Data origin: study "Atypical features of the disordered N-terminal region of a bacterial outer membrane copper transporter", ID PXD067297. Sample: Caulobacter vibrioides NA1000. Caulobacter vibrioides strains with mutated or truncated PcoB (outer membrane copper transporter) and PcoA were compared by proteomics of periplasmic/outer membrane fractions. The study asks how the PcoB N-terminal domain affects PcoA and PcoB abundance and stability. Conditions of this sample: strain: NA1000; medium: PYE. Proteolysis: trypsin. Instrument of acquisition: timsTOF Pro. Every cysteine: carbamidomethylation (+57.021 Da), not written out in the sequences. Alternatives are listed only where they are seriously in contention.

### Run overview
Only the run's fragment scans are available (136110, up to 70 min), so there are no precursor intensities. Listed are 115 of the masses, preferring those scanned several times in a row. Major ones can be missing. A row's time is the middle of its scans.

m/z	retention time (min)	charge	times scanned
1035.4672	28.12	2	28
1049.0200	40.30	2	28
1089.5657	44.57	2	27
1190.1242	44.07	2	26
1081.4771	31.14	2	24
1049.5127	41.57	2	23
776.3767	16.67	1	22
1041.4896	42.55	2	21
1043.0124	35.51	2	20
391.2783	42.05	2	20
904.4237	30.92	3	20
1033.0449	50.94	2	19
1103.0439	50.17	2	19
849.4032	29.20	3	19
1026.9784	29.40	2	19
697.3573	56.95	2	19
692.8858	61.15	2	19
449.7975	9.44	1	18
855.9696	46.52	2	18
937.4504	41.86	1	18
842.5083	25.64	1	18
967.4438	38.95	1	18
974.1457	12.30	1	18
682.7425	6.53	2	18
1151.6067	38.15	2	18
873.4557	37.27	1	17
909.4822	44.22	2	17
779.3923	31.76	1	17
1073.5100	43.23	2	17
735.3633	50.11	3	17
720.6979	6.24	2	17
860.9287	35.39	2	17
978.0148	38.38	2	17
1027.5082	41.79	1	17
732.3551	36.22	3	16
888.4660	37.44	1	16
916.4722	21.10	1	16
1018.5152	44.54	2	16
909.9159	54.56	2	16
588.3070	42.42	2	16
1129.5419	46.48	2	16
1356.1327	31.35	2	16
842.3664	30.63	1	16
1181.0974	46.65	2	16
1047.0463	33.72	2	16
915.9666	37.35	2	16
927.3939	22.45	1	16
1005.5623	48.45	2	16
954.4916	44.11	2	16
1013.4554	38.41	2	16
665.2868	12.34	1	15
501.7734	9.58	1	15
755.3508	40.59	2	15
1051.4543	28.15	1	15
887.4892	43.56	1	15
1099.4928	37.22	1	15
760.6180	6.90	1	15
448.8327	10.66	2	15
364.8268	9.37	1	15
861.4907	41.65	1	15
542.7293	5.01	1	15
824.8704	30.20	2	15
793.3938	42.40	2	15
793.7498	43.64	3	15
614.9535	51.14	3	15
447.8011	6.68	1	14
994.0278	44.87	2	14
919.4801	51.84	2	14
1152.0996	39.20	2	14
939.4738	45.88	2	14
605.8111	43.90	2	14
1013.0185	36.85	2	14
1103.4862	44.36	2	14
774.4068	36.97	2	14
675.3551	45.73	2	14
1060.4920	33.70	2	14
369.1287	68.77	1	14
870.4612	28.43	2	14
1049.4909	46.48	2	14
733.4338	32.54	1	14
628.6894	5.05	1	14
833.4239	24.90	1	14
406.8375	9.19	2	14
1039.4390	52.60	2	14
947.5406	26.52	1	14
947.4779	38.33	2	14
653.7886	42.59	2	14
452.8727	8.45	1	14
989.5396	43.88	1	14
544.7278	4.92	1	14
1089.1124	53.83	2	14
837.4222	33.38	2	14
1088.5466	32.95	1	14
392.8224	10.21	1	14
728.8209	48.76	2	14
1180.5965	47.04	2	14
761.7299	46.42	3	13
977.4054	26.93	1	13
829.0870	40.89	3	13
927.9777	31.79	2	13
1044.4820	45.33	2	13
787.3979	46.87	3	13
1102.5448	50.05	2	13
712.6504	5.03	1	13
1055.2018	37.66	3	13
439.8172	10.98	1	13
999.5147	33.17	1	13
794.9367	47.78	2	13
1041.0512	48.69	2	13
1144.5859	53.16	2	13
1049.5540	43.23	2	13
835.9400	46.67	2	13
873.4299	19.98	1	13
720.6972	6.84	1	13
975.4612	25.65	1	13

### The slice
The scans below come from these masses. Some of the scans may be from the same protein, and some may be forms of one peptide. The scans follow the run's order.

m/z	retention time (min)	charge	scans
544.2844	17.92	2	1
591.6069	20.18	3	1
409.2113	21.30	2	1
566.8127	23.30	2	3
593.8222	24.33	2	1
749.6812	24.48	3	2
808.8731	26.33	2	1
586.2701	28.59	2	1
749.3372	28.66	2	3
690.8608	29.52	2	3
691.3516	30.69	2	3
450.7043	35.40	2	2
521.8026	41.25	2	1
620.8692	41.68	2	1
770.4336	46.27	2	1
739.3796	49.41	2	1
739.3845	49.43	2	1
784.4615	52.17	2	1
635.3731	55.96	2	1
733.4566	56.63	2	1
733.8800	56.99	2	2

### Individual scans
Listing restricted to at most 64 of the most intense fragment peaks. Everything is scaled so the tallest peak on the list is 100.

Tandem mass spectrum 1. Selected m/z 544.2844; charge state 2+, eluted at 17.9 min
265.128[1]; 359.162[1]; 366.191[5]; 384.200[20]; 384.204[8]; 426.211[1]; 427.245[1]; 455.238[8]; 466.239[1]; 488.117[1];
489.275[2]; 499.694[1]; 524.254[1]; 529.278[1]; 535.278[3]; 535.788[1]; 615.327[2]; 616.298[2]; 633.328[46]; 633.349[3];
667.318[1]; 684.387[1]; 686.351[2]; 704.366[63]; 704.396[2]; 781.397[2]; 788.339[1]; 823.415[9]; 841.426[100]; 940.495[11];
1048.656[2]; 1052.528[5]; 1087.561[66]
Sequences that fit:
1. FVHASGLSNR (0.99)
Source protein: Ribosomal protein L11 methyltransferase (prmA, Q9A838)
Identified fragments: 841.426: y8 | 1087.561: precursor | 704.366: y7 | 633.328: y6 | 940.495: y9 | 823.415: y8-H2O | 455.238: b4 | 384.204: b3 | 366.191: b3-H2O | 535.278: precursor-H2O++ | 615.327: y6-H2O | 686.351: y7-H2O | 489.275: y4 | 781.397: b8-H2O | 616.298: y6-NH3 | 359.162: y3-NH3 | 427.245: a4 | 529.278: y5-NH3 | 524.254: b5-H2O

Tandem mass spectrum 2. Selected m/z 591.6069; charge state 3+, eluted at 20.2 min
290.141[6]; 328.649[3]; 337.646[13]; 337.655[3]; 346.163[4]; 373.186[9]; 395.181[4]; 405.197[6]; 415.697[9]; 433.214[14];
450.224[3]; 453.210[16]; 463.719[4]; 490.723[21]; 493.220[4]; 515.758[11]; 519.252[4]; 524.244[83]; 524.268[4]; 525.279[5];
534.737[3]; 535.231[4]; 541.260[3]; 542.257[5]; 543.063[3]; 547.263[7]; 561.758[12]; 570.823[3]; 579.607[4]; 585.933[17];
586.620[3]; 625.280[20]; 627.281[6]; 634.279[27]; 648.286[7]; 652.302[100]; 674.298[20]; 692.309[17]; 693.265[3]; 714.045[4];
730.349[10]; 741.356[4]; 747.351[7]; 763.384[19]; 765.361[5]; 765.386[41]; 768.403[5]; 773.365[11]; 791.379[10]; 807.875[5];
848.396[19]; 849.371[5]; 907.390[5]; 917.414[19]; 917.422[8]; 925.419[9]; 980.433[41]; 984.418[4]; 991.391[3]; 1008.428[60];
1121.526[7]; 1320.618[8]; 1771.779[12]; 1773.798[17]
Sequences that fit:
1. TGHHGTTVGCLQAYDR (0.99)
Source protein: Ribosomal protein L11 methyltransferase (prmA, Q9A838)
Identified fragments: 652.302: y5 | 524.244: y4 | 1008.428: b10 | 765.386: y6 | 980.433: a10 | 674.298: b7-H2O | 625.280: b12++ | 763.384: a8 | 848.396: b9 | 692.309: b7 | 585.933: precursor-NH3+++ | 453.210: y3 | 773.365: b8-H2O | 791.379: b8 | 730.349: y13-H2O++ | 415.697: b9-H2O++ | 925.419: y7 | 1320.618: b13 | 1121.526: b11 | 290.141: y2 | 807.875: y14++ | 541.260: y9++ | 337.655: b7-H2O++

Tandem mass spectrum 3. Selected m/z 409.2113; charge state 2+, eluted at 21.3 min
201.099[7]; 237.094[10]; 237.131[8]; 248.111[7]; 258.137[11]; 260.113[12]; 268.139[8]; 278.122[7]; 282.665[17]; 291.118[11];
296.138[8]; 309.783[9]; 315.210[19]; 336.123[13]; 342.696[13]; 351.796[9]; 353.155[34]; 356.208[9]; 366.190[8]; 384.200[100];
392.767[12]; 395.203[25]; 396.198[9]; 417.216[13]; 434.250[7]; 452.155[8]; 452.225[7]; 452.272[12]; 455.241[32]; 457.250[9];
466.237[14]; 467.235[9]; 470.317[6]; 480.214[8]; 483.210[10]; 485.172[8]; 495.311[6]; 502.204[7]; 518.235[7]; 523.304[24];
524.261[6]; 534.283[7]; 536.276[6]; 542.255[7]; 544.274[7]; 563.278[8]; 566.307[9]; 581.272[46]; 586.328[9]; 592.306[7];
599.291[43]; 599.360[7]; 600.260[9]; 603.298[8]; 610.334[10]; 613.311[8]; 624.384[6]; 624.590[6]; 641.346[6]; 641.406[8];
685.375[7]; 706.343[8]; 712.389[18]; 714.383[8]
Sequences that fit:
1. FVHASGLS (0.85)
Source protein: Ribosomal protein L11 methyltransferase (prmA, Q9A838)
Identified fragments: 384.200: b3 | 581.272: b6-H2O | 599.291: b6 | 353.155: internal HASG | 455.241: b4 | 395.203: internal VHAS | 712.389: b7 | 356.208: a3 | 366.190: b3-H2O | 524.261: b5-H2O

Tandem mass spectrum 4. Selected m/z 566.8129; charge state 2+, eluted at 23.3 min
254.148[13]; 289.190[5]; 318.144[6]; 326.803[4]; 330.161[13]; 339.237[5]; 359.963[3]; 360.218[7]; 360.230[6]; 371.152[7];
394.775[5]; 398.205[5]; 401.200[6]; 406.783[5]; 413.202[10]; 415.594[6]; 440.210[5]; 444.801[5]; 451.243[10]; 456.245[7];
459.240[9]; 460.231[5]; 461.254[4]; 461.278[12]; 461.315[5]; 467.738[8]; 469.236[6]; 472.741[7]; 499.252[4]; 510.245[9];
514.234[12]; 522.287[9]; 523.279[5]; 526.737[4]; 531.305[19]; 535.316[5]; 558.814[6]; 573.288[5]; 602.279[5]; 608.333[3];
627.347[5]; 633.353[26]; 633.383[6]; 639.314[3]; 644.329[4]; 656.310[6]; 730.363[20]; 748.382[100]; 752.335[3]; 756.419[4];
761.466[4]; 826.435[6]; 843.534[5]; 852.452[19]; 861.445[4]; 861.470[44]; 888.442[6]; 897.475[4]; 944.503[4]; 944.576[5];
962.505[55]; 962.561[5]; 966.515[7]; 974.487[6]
Sequences that fit:
1. AVTLDTATAAAK (0.99)
Source protein: M16 family peptidase (CCNA_02661, A0A0H3CB39)
Identified fragments: 748.382: y8 | 962.505: y10 | 861.470: y9 | 633.353: y7 | 730.363: y8-H2O | 531.305: y11++ | 254.148: b3-H2O | 461.278: y5 | 522.287: y11-H2O++ | 360.230: y4 | 826.435: b9-H2O | 289.190: y3 | 897.475: b10-H2O | 944.503: y10-H2O

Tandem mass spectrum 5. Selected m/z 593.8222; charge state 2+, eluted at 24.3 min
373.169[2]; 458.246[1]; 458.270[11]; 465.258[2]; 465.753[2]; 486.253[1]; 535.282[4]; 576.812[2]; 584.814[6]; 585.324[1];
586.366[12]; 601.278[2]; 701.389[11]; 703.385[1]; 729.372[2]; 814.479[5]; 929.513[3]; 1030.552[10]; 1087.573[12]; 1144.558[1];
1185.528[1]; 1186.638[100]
Sequences that fit:
1. VGTDIDKPSVR (0.99)
Source protein: Ribosomal protein L11 methyltransferase (prmA, Q9A838)
Identified fragments: 1186.638: precursor | 1087.573: y10 | 586.366: y5 | 458.270: y4 | 701.389: y6 | 1030.552: y9 | 584.814: precursor-H2O++ | 814.479: y7 | 535.282: y10-H2O++ | 929.513: y8 | 601.278: b6 | 373.169: b4 | 465.258: y8++ | 729.372: b7 | 486.253: b5

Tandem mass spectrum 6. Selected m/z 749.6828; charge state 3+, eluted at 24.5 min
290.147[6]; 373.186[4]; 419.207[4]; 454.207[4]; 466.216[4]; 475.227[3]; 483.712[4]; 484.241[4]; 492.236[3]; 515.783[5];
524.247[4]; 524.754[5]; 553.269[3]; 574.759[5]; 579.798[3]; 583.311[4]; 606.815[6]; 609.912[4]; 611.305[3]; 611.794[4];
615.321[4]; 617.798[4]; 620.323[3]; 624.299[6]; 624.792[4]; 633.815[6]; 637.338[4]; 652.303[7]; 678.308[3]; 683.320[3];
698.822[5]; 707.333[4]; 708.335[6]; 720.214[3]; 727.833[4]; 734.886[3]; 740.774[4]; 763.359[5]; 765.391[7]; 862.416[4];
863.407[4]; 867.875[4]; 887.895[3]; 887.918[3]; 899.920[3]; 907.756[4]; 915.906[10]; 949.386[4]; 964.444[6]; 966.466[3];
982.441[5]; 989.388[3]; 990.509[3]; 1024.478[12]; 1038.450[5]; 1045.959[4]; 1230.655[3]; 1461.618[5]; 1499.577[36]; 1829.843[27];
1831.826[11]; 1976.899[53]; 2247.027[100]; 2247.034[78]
Relative to scan 2, the neutral mass is about 474.23 Da heavier. The peaks in common include scan 2's y2, y4, y5 and y6.
Sequences that fit:
1. AGAAFGTGHHGTTVGCLQAYDR (0.99)
Source protein: Ribosomal protein L11 methyltransferase (prmA, Q9A838)
Identified fragments: 2247.034: precursor | 1976.899: y18 | 1829.843: y17 | 1024.478: y19++ | 652.303: y5 | 765.391: y6 | 964.444: b11 | 290.147: y2 | 624.299: b14-H2O++ | 574.759: b13-H2O++ | 982.441: y8 | 454.207: b10++ | 862.416: b18++ | 524.247: y4 | 683.320: y19+++ | 475.227: b6

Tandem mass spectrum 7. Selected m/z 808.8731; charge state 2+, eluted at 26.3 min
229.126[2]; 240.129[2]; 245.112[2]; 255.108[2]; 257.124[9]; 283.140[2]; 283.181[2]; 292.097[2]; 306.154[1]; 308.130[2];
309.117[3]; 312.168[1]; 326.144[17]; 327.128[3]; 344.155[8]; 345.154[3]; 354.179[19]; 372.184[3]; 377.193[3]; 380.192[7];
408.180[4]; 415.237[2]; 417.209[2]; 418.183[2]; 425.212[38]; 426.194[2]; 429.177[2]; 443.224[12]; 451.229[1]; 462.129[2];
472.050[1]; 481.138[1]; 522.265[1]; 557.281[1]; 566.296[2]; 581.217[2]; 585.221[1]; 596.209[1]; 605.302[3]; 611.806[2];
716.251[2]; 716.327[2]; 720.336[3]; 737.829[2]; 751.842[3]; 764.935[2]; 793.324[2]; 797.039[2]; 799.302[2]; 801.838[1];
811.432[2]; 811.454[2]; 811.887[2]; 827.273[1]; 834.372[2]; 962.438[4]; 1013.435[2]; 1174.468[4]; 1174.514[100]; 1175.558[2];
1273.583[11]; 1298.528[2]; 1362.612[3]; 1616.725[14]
Sequences that fit:
1. NAASVPDQNDLDAMR (0.99)
Source protein: Metalloprotease MmpA (mmpA, Q9A710)
Identified fragments: 1174.514: y10 | 425.212: b5-H2O | 326.144: b4-H2O | 1616.725: precursor | 443.224: b5 | 1273.583: y11 | 257.124: b3 | 344.155: b4 | 962.438: y8 | 377.193: y3 | 720.336: y6 | 751.842: y14++ | 327.128: b4-NH3 | 605.302: y5 | 834.372: y7 | 716.327: y13++ | 229.126: a3 | 426.194: b5-NH3 | 522.265: b6-H2O | 306.154: y2

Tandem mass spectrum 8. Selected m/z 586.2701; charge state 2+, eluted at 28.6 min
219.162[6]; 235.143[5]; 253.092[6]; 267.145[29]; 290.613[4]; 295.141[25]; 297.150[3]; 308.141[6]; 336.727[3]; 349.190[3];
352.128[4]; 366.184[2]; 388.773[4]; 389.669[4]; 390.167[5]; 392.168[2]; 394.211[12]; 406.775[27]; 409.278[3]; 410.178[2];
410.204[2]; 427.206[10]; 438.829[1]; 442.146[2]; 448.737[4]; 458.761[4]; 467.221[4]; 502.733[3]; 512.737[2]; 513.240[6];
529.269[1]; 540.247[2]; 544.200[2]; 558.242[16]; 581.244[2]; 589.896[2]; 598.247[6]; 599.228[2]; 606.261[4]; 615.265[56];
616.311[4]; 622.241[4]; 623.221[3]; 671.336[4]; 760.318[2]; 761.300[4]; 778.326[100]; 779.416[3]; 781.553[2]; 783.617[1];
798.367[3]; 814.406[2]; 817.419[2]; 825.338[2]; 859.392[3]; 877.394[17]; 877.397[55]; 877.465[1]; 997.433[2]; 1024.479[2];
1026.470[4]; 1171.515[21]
Sequences that fit:
1. FFVYGMHDR (0.99)
Source protein: Ribosomal protein L11 methyltransferase (prmA, Q9A838)
Identified fragments: 778.326: y6 | 615.265: y5 | 877.397: y7 | 267.145: a2 | 295.141: b2 | 558.242: y4 | 394.211: b3 | 427.206: y3 | 598.247: y5-NH3 | 253.092: internal HD | 308.141: y5++ | 389.669: y6++ | 761.300: y6-NH3 | 859.392: y7-H2O | 410.178: y3-NH3 | 410.204: internal FVY | 1024.479: y8 | 512.737: y8++ | 997.433: b8 | 760.318: y6-H2O

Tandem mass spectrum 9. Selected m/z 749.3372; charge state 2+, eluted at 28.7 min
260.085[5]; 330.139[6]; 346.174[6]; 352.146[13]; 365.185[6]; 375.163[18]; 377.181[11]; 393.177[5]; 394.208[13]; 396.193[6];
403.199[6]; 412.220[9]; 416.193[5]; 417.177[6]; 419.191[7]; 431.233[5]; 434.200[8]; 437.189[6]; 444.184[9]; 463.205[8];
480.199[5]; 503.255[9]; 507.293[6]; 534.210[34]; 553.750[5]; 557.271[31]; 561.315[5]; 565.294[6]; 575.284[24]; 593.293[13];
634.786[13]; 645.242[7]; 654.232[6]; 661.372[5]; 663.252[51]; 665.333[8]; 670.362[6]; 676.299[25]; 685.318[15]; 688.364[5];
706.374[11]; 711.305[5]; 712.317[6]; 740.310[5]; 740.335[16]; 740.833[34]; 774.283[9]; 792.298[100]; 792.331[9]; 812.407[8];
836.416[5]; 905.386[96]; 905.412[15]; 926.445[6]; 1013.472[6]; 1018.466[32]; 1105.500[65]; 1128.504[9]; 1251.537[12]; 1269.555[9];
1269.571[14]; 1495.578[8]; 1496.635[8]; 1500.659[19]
Sequences that fit:
1. GATYSILEEDEDR (0.99)
Source protein: Ribosomal protein L11 methyltransferase (prmA, Q9A838)
Identified fragments: 792.298: y6 | 905.386: y7 | 1105.500: y9 | 663.252: y5 | 534.210: y4 | 740.833: precursor-NH3++ | 1018.466: y8 | 676.299: y11-H2O++ | 575.284: b6-H2O | 375.163: b4-H2O | 740.335: precursor-H2O++ | 685.318: y11++ | 593.293: b6 | 634.786: y10++ | 1251.537: y10-NH3 | 706.374: b7 | 444.184: y7-H2O++ | 774.283: y6-H2O | 645.242: y5-H2O | 419.191: y3 | 712.317: y12-NH3++ | 565.294: a6 | 393.177: b4 | 688.364: b7-H2O

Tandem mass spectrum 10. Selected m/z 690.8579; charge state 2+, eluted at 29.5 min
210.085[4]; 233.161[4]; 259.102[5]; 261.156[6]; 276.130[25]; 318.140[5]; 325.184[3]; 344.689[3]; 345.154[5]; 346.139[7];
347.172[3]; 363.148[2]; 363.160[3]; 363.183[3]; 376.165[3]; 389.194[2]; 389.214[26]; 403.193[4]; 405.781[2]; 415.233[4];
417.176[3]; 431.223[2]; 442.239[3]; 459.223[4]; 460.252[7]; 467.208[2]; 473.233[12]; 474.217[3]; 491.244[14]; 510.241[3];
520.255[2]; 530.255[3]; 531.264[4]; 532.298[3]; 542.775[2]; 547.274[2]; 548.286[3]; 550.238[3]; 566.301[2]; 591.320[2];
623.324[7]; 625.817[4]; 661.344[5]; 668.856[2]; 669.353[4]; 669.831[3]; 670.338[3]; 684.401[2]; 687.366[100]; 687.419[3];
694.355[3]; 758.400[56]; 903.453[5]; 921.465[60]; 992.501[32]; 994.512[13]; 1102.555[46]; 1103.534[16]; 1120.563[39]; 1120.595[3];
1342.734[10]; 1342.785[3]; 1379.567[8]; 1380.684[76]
Sequences that fit:
1. LFQAYAPVQTDK (0.99)
Source protein: M16 family peptidase (CCNA_02661, A0A0H3CB39)
Identified fragments: 687.366: y6 | 921.465: y8 | 758.400: y7 | 1102.555: b10-NH3 | 1120.563: y10 | 992.501: y9 | 389.214: b3 | 1103.534: y10-NH3 | 491.244: y4 | 473.233: y4-H2O | 623.324: b5 | 460.252: b4 | 261.156: b2 | 903.453: y8-H2O | 403.193: internal AYAP | 669.353: y6-H2O | 233.161: a2 | 625.817: y11-NH3++ | 325.184: internal PVQ | 363.183: y3 | 670.338: y6-NH3 | 694.355: b6 | 474.217: y4-NH3 | 347.172: internal FQA | 442.239: b4-H2O

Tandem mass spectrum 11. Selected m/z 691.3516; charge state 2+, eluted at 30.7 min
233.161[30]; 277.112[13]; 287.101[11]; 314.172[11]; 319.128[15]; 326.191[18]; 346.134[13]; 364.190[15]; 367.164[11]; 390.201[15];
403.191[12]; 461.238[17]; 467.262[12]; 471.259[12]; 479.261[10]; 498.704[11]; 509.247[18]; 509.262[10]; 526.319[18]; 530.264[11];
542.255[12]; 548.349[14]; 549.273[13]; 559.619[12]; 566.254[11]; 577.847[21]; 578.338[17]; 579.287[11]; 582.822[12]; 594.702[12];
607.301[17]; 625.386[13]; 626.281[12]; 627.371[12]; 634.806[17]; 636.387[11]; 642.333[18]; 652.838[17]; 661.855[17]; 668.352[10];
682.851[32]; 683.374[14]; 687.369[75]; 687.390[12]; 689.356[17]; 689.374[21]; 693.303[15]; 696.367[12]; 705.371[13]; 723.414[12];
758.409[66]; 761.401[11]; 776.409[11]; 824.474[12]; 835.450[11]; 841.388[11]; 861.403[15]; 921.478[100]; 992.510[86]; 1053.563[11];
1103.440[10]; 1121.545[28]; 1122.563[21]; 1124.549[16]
Relative to scan 10, the neutral mass is about 0.99 Da heavier. Recurring here: that scan's y6, y7, y8 and y9. Moved by the same mass: scan 10's b3 to 390.201, b4 to 461.238, y10 to 1121.545.
Sequences that fit:
1. LFQ[Deamidated]AYAPVQTDK (0.99)
Source protein: M16 family peptidase (CCNA_02661, A0A0H3CB39)
Identified fragments: 921.478: y8 | 992.510: y9 | 687.369: y6 | 758.409: y7 | 682.851: precursor-NH3++ | 233.161: a2 | 1121.545: y10 | 461.238: b4 | 634.806: y11++ | 390.201: b3

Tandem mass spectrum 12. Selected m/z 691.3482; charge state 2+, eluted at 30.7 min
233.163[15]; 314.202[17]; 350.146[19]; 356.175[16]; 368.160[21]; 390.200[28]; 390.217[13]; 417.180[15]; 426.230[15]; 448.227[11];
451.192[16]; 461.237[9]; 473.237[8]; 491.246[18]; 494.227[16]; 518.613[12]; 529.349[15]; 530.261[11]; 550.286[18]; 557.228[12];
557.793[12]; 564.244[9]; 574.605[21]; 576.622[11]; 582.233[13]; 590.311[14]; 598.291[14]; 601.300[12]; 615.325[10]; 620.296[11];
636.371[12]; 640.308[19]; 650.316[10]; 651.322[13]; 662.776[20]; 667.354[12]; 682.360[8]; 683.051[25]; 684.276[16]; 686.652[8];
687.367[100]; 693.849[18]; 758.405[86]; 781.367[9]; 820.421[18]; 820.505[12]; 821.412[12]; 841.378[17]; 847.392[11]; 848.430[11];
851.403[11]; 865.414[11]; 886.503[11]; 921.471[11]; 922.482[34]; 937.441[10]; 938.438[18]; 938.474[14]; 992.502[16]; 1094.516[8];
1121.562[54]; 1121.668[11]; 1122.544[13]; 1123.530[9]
The same precursor as scan 11 and at about the same time. The peaks in common include scan 11's b3, b4, y6, y7, y8, y9 and y10.
Sequences that fit:
1. LFQ[Deamidated]AYAPVQTDK (0.99)
Source protein: M16 family peptidase (CCNA_02661, A0A0H3CB39)
Identified fragments: 687.367: y6 | 758.405: y7 | 1121.562: y10 | 390.200: b3 | 491.246: y4 | 992.502: y9 | 233.163: a2 | 590.311: y5 | 921.471: y8 | 461.237: b4 | 682.360: precursor-H2O++ | 473.237: y4-H2O

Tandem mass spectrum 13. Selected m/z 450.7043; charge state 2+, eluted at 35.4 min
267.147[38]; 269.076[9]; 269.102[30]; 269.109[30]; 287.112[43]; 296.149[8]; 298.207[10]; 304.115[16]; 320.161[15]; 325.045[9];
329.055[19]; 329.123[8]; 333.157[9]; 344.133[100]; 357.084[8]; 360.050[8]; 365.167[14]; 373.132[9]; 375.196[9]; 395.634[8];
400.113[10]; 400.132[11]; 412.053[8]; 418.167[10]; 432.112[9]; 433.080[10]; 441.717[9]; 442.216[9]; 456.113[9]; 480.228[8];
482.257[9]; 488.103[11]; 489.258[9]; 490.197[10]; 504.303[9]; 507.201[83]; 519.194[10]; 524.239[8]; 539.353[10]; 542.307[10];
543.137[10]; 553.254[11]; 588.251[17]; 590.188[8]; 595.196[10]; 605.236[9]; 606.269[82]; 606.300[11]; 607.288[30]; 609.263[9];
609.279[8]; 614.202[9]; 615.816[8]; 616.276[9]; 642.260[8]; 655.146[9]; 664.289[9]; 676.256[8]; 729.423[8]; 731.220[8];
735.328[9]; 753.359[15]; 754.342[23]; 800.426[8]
Relative to scan 8, the neutral mass is about 271.13 Da lighter. Moved by the same mass: that scan's y4 to 287.112 (y2 here), y5 to 344.133 (y3 here), y6 to 507.201 (y4 here), y7 to 606.269 (y5 here).
Sequences that fit:
1. FFVYGMH (0.95)
Source protein: Ribosomal protein L11 methyltransferase (prmA, Q9A838)
Identified fragments: 344.133: y3 | 507.201: y4 | 606.269: y5 | 287.112: y2 | 267.147: a2 | 269.109: y2-H2O | 320.161: internal VYG

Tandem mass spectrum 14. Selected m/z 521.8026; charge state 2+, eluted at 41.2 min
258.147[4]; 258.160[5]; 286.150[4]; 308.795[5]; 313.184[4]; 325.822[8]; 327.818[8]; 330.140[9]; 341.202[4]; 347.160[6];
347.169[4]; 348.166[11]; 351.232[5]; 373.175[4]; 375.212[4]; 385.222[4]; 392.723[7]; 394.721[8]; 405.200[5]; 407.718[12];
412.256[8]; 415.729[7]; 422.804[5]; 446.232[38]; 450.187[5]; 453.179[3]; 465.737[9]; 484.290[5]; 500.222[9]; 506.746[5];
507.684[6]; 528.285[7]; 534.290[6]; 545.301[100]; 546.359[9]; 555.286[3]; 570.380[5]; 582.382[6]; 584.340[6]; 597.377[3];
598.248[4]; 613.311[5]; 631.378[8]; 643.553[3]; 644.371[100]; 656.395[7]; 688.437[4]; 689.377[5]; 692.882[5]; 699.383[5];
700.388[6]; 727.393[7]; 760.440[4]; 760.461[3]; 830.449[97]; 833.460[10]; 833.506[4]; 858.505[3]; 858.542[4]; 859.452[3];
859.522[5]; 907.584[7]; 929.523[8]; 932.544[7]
Sequences that fit:
1. LVWVVVGDR (0.99)
Source protein: M16 family peptidase (CCNA_02661, A0A0H3CB39)
Identified fragments: 545.301: y5 | 644.371: y6 | 830.449: y7 | 446.232: y4 | 330.140: y3-NH3 | 929.523: y8 | 415.729: y7++ | 528.285: y5-NH3 | 484.290: internal VWVV | 385.222: internal VWV | 347.169: y3 | 597.377: b5

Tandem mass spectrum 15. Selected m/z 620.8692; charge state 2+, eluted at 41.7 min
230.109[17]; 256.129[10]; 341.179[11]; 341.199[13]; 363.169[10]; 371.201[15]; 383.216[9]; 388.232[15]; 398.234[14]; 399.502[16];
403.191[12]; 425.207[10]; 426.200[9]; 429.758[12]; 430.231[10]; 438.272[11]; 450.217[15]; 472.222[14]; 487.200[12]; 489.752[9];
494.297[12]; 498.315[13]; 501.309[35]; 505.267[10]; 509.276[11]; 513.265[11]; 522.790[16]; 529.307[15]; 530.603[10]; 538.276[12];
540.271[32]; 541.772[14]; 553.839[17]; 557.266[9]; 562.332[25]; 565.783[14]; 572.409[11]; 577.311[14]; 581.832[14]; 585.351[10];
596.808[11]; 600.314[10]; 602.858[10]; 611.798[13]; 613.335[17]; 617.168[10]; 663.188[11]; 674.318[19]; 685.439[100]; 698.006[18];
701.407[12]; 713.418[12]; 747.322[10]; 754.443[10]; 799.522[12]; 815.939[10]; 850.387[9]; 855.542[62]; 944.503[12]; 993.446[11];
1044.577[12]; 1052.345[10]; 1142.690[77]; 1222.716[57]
Sequences that fit:
1. VGAGTGLLAIAAAR (0.80)
Source protein: Ribosomal protein L11 methyltransferase (prmA, Q9A838), if the peptide is right
Identified fragments: 685.439: y7 | 855.542: y9 | 501.309: y5 | 562.332: y13-H2O++ | 371.201: y4-NH3 | 388.232: y4 | 425.207: b6-H2O

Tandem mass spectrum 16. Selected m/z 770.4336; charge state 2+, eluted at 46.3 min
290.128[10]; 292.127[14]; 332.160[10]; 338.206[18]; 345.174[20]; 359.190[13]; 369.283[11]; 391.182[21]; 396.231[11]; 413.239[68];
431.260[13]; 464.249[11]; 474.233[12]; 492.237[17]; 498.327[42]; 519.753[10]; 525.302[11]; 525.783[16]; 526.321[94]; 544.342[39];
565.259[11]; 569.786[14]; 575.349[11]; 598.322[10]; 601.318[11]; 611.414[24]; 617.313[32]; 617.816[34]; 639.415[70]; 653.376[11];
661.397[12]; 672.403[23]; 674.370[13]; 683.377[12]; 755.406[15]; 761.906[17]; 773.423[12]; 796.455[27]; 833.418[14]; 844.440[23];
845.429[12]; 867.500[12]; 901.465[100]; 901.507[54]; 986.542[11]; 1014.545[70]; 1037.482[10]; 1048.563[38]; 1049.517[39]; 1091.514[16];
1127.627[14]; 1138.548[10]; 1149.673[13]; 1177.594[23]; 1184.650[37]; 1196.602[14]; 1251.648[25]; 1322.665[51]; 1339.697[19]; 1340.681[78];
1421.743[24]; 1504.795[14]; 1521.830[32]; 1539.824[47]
Sequences that fit:
1. ELLGIIGDKPITAAE (0.99)
Source protein: M16 family peptidase (CCNA_02661, A0A0H3CB39)
Identified fragments: 901.465: y9 | 526.321: b5 | 639.415: b6 | 1014.545: y10 | 413.239: b4 | 498.327: a5 | 1184.650: y12 | 611.414: a6 | 844.440: y8 | 391.182: y4 | 338.206: b3-H2O | 1127.627: y11 | 1149.673: b11 | 661.397: b13++ | 575.349: b11++ | 601.318: y6

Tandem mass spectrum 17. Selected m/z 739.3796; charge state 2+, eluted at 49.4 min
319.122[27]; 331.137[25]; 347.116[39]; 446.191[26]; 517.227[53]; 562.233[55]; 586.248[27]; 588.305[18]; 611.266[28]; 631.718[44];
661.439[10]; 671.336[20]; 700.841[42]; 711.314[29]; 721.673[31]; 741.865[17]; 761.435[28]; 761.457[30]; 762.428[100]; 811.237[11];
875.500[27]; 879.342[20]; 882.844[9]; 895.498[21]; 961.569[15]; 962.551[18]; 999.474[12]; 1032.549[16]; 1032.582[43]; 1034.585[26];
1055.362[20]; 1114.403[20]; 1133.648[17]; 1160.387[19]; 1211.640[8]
Sequences that fit:
1. WCVASIPLGGYVR (0.30)
2. WCVASLPLGGYVR (0.30)
These differ only by I and L, which have the same mass.
Source protein: Metalloprotease MmpA (mmpA, Q9A710), if the peptide is right
Identified fragments, assuming the first: 517.227: b4 | 1032.582: y10 | 347.116: b2 | 761.435: y7 | 319.122: a2 | 586.248: b5-H2O | 446.191: b3 | 961.569: y9

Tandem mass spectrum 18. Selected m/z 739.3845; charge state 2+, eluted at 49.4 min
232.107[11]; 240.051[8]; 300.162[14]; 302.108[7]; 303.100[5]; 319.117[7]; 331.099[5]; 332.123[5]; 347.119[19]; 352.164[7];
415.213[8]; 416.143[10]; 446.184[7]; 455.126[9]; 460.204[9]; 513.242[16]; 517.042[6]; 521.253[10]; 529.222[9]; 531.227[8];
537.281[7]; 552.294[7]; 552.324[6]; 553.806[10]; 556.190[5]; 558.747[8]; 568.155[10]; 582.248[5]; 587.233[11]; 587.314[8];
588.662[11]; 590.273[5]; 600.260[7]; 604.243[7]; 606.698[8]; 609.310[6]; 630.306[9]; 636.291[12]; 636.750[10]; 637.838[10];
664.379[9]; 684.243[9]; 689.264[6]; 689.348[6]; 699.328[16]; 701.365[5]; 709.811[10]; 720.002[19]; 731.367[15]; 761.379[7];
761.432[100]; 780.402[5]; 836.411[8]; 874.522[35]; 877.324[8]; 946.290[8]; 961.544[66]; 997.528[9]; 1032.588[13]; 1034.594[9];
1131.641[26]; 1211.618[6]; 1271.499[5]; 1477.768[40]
Sequences that fit:
1. WCVASIPLGGYVR (0.50)
2. WCVASLPLGGYVR (0.50)
These differ only by I and L, which have the same mass.
Source protein: Metalloprotease MmpA (mmpA, Q9A710)
Identified fragments, assuming the first: 761.432: y7 | 961.544: y9 | 1477.768: precursor | 874.522: y8 | 1131.641: y11 | 347.119: b2 | 699.328: b6-H2O | 1032.588: y10 | 637.838: y12-NH3++ | 664.379: y6 | 319.117: a2 | 446.184: b3 | 604.243: b5

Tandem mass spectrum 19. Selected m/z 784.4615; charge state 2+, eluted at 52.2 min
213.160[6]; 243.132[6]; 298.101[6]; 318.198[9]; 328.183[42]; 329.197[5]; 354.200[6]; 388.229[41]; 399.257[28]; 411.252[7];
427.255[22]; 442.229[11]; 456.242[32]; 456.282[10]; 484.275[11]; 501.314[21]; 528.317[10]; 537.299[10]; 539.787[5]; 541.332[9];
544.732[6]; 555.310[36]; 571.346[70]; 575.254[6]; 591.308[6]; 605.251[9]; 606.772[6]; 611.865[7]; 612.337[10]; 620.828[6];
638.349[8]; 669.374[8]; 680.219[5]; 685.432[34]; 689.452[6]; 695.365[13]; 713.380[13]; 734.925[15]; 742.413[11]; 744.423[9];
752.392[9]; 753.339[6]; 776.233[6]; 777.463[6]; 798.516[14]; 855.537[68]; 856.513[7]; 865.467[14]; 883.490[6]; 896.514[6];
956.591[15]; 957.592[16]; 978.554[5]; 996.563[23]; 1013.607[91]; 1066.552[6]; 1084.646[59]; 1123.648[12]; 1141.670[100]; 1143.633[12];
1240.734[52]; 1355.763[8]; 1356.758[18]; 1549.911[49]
Sequences that fit:
1. VLDVGAGTGLLAIAAAR (0.99)
Source protein: Ribosomal protein L11 methyltransferase (prmA, Q9A838)
Identified fragments: 1141.670: y13 | 1013.607: y11 | 855.537: y9 | 1084.646: y12 | 1240.734: y14 | 328.183: b3 | 388.229: y4 | 555.310: b6 | 685.432: y7 | 399.257: a4 | 996.563: b11 | 427.255: b4 | 501.314: y5 | 957.592: y10 13C | 734.925: y16++ | 956.591: y10 | 865.467: b10-H2O | 798.516: y8 | 695.365: b8-H2O | 713.380: b8 | 1123.648: y13-H2O | 484.275: b5 | 537.299: b6-H2O | 612.337: b7 | 456.282: a5 | 752.392: b9-H2O | 669.374: y15-H2O++ | 1355.763: y15 | 611.865: y14-H2O++ | 883.490: b10 | 213.160: b2 | 978.554: b11-H2O

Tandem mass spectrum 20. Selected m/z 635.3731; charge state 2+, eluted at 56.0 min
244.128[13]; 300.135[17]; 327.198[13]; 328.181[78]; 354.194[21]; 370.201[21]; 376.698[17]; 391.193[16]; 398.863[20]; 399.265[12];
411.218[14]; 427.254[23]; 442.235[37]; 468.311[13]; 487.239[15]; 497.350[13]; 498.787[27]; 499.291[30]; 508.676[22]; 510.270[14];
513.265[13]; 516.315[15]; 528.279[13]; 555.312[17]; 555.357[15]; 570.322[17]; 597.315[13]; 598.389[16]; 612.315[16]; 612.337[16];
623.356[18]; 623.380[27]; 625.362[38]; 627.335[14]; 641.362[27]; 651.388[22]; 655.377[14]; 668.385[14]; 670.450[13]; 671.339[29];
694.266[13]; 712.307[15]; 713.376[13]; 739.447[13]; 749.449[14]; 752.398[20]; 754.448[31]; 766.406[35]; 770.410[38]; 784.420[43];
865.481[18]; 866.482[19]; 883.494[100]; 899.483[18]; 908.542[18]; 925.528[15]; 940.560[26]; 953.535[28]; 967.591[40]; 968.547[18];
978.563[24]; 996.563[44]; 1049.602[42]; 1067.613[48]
Compared with scan 19, the neutral mass is about 298.18 Da lighter. The peaks in common include scan 19's b3, b4, b6, b7, b8, b10 and b11.
Sequences that fit:
1. VLDVGAGTGLLAIA (0.99)
Source protein: Ribosomal protein L11 methyltransferase (prmA, Q9A838)
Identified fragments: 883.494: b10 | 328.181: b3 | 1067.613: b12 | 996.563: b11 | 1049.602: b12-H2O | 770.410: b9 | 978.563: b11-H2O | 427.254: b4 | 752.398: b9-H2O | 866.482: b10-H2O 13C | 865.481: b10-H2O | 555.312: b6 | 612.337: b7 | 713.376: b8

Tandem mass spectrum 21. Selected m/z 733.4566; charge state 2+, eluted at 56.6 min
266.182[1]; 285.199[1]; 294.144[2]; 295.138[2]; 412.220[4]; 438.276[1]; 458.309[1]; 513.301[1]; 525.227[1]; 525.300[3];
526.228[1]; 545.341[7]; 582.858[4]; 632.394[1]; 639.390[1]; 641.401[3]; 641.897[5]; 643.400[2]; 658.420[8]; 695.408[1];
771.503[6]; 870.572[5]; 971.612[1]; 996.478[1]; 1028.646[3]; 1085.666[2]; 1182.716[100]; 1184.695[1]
Sequences that fit:
1. ALVPGGTVILSGLLR (0.99)
Source protein: Ribosomal protein L11 methyltransferase (prmA, Q9A838)
Identified fragments: 1182.716: y12 | 658.420: y6 | 545.341: y5 | 771.503: y7 | 870.572: y8 | 641.897: y13++ 13C | 582.858: y12-H2O++ | 412.220: internal PGGTV | 641.401: y13++ | 1028.646: y10 | 525.300: internal PGGTVI | 1085.666: y11 | 971.612: y9 | 458.309: y4 | 632.394: y13-H2O++ | 266.182: b3-H2O | 695.408: b8 | 438.276: b5

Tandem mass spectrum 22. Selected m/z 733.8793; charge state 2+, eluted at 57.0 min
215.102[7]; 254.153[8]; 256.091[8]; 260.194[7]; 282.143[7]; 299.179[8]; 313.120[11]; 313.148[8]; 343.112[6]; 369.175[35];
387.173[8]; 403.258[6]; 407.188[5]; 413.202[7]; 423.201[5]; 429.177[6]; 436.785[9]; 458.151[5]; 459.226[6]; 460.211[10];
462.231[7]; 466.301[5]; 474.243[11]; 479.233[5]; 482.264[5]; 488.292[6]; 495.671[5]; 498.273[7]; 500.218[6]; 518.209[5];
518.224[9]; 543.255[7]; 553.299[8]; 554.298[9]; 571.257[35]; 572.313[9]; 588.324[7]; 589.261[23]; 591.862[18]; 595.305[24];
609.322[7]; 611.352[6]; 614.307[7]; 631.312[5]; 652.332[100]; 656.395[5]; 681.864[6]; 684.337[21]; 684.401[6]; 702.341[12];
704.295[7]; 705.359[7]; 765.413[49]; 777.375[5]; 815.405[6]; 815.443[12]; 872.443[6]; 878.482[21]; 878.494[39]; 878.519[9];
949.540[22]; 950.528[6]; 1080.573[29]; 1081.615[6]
Sequences that fit:
1. DASLMALLGGYDLK (0.99)
Source protein: Ribosomal protein L11 methyltransferase (prmA, Q9A838)
Identified fragments: 652.332: y6 | 765.413: y7 | 878.494: y8 | 369.175: b4-H2O | 571.257: b6-H2O | 1080.573: y10 | 595.305: y5 | 589.261: b6 | 949.540: y9 | 684.337: b7-H2O | 815.443: b8 | 702.341: b7 | 518.224: b5 | 256.091: b3-H2O | 588.324: y11-H2O++ | 260.194: y2 | 500.218: b5-H2O | 872.443: b9

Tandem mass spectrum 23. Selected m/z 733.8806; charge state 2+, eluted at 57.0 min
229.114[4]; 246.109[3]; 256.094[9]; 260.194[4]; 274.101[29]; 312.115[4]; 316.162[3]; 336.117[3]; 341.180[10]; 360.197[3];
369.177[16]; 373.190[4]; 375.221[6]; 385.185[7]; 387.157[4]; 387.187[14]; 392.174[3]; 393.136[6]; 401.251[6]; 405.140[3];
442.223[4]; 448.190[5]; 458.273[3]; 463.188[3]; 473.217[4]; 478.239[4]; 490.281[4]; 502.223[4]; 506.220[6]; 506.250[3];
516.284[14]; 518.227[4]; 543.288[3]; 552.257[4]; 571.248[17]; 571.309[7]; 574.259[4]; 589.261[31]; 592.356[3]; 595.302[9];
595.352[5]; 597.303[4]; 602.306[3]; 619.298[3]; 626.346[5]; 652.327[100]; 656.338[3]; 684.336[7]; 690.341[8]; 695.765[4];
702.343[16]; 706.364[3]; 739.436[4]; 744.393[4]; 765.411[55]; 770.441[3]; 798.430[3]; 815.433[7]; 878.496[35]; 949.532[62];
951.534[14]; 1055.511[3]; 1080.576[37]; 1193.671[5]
The same precursor as scan 22 and at about the same time. Recurring here: that scan's b8, y2, y5, y6, y7, y8, y9 and y10.
Sequences that fit:
1. DASLMALLGGYDLK (0.99)
Source protein: Ribosomal protein L11 methyltransferase (prmA, Q9A838)
Identified fragments: 652.327: y6 | 949.532: y9 | 765.411: y7 | 1080.576: y10 | 878.496: y8 | 589.261: b6 | 274.101: b3 | 571.248: b6-H2O | 702.343: b7 | 369.177: b4-H2O | 387.187: b4 | 256.094: b3-H2O | 595.302: y5 | 815.433: b8 | 684.336: b7-H2O | 393.136: internal GGYD | 375.221: y3 | 1193.671: y11 | 518.227: b5 | 260.194: y2 | 246.109: a3 | 336.117: internal GYD

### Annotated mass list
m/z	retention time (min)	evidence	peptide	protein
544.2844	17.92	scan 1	FVHASGLSNR	prmA
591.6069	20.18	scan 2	TGHHGTTVGCLQAYDR	prmA
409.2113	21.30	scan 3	FVHASGLS	prmA
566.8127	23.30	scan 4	AVTLDTATAAAK	M16 family peptidase (A0A0H3CB39)
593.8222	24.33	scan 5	VGTDIDKPSVR	prmA
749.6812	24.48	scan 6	AGAAFGTGHHGTTVGCLQAYDR	prmA
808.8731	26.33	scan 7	NAASVPDQNDLDAMR	mmpA
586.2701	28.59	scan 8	FFVYGMHDR	prmA
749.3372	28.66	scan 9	GATYSILEEDEDR	prmA
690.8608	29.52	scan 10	LFQAYAPVQTDK	M16 family peptidase (A0A0H3CB39)
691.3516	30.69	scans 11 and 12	LFQ[Deamidated]AYAPVQTDK	M16 family peptidase (A0A0H3CB39)
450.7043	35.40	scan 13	FFVYGMH	prmA
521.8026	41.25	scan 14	LVWVVVGDR	M16 family peptidase (A0A0H3CB39)
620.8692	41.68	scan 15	VGAGTGLLAIAAAR (uncertain)	prmA, if the peptide is right
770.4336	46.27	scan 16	ELLGIIGDKPITAAE	M16 family peptidase (A0A0H3CB39)
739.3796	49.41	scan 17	WCVASIPLGGYVR (only a guess)	mmpA, if the peptide is right
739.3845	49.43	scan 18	WCVASIPLGGYVR (I or L uncertain)	mmpA
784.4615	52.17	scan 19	VLDVGAGTGLLAIAAAR	prmA
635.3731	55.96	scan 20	VLDVGAGTGLLAIA	prmA
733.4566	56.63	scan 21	ALVPGGTVILSGLLR	prmA
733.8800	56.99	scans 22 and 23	DASLMALLGGYDLK	prmA

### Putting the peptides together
- Scans 1, 2, 3, 5, 6, 8, 9, 13, 19, 20, 21, 22 and 23: 12 peptides of Ribosomal protein L11 methyltransferase (prmA, Q9A838). These scans cover residues 33-45, 60-73, 100-108, 122-143, 153-169, 176-186, 201-210 and 240-254 of its 288 residues. Scan 15 may belong here too.
- Scans 4, 10, 11, 12, 14 and 16: 4 peptides of M16 family peptidase (CCNA_02661, A0A0H3CB39). These scans cover residues 799-810, 821-835, 883-894 and 902-910 of its 935 residues.
- Scans 7 and 18: 2 peptides of Metalloprotease MmpA (mmpA, Q9A710). These scans cover residues 59-71 and 77-91 of its 398 residues. Scan 17 may belong here too.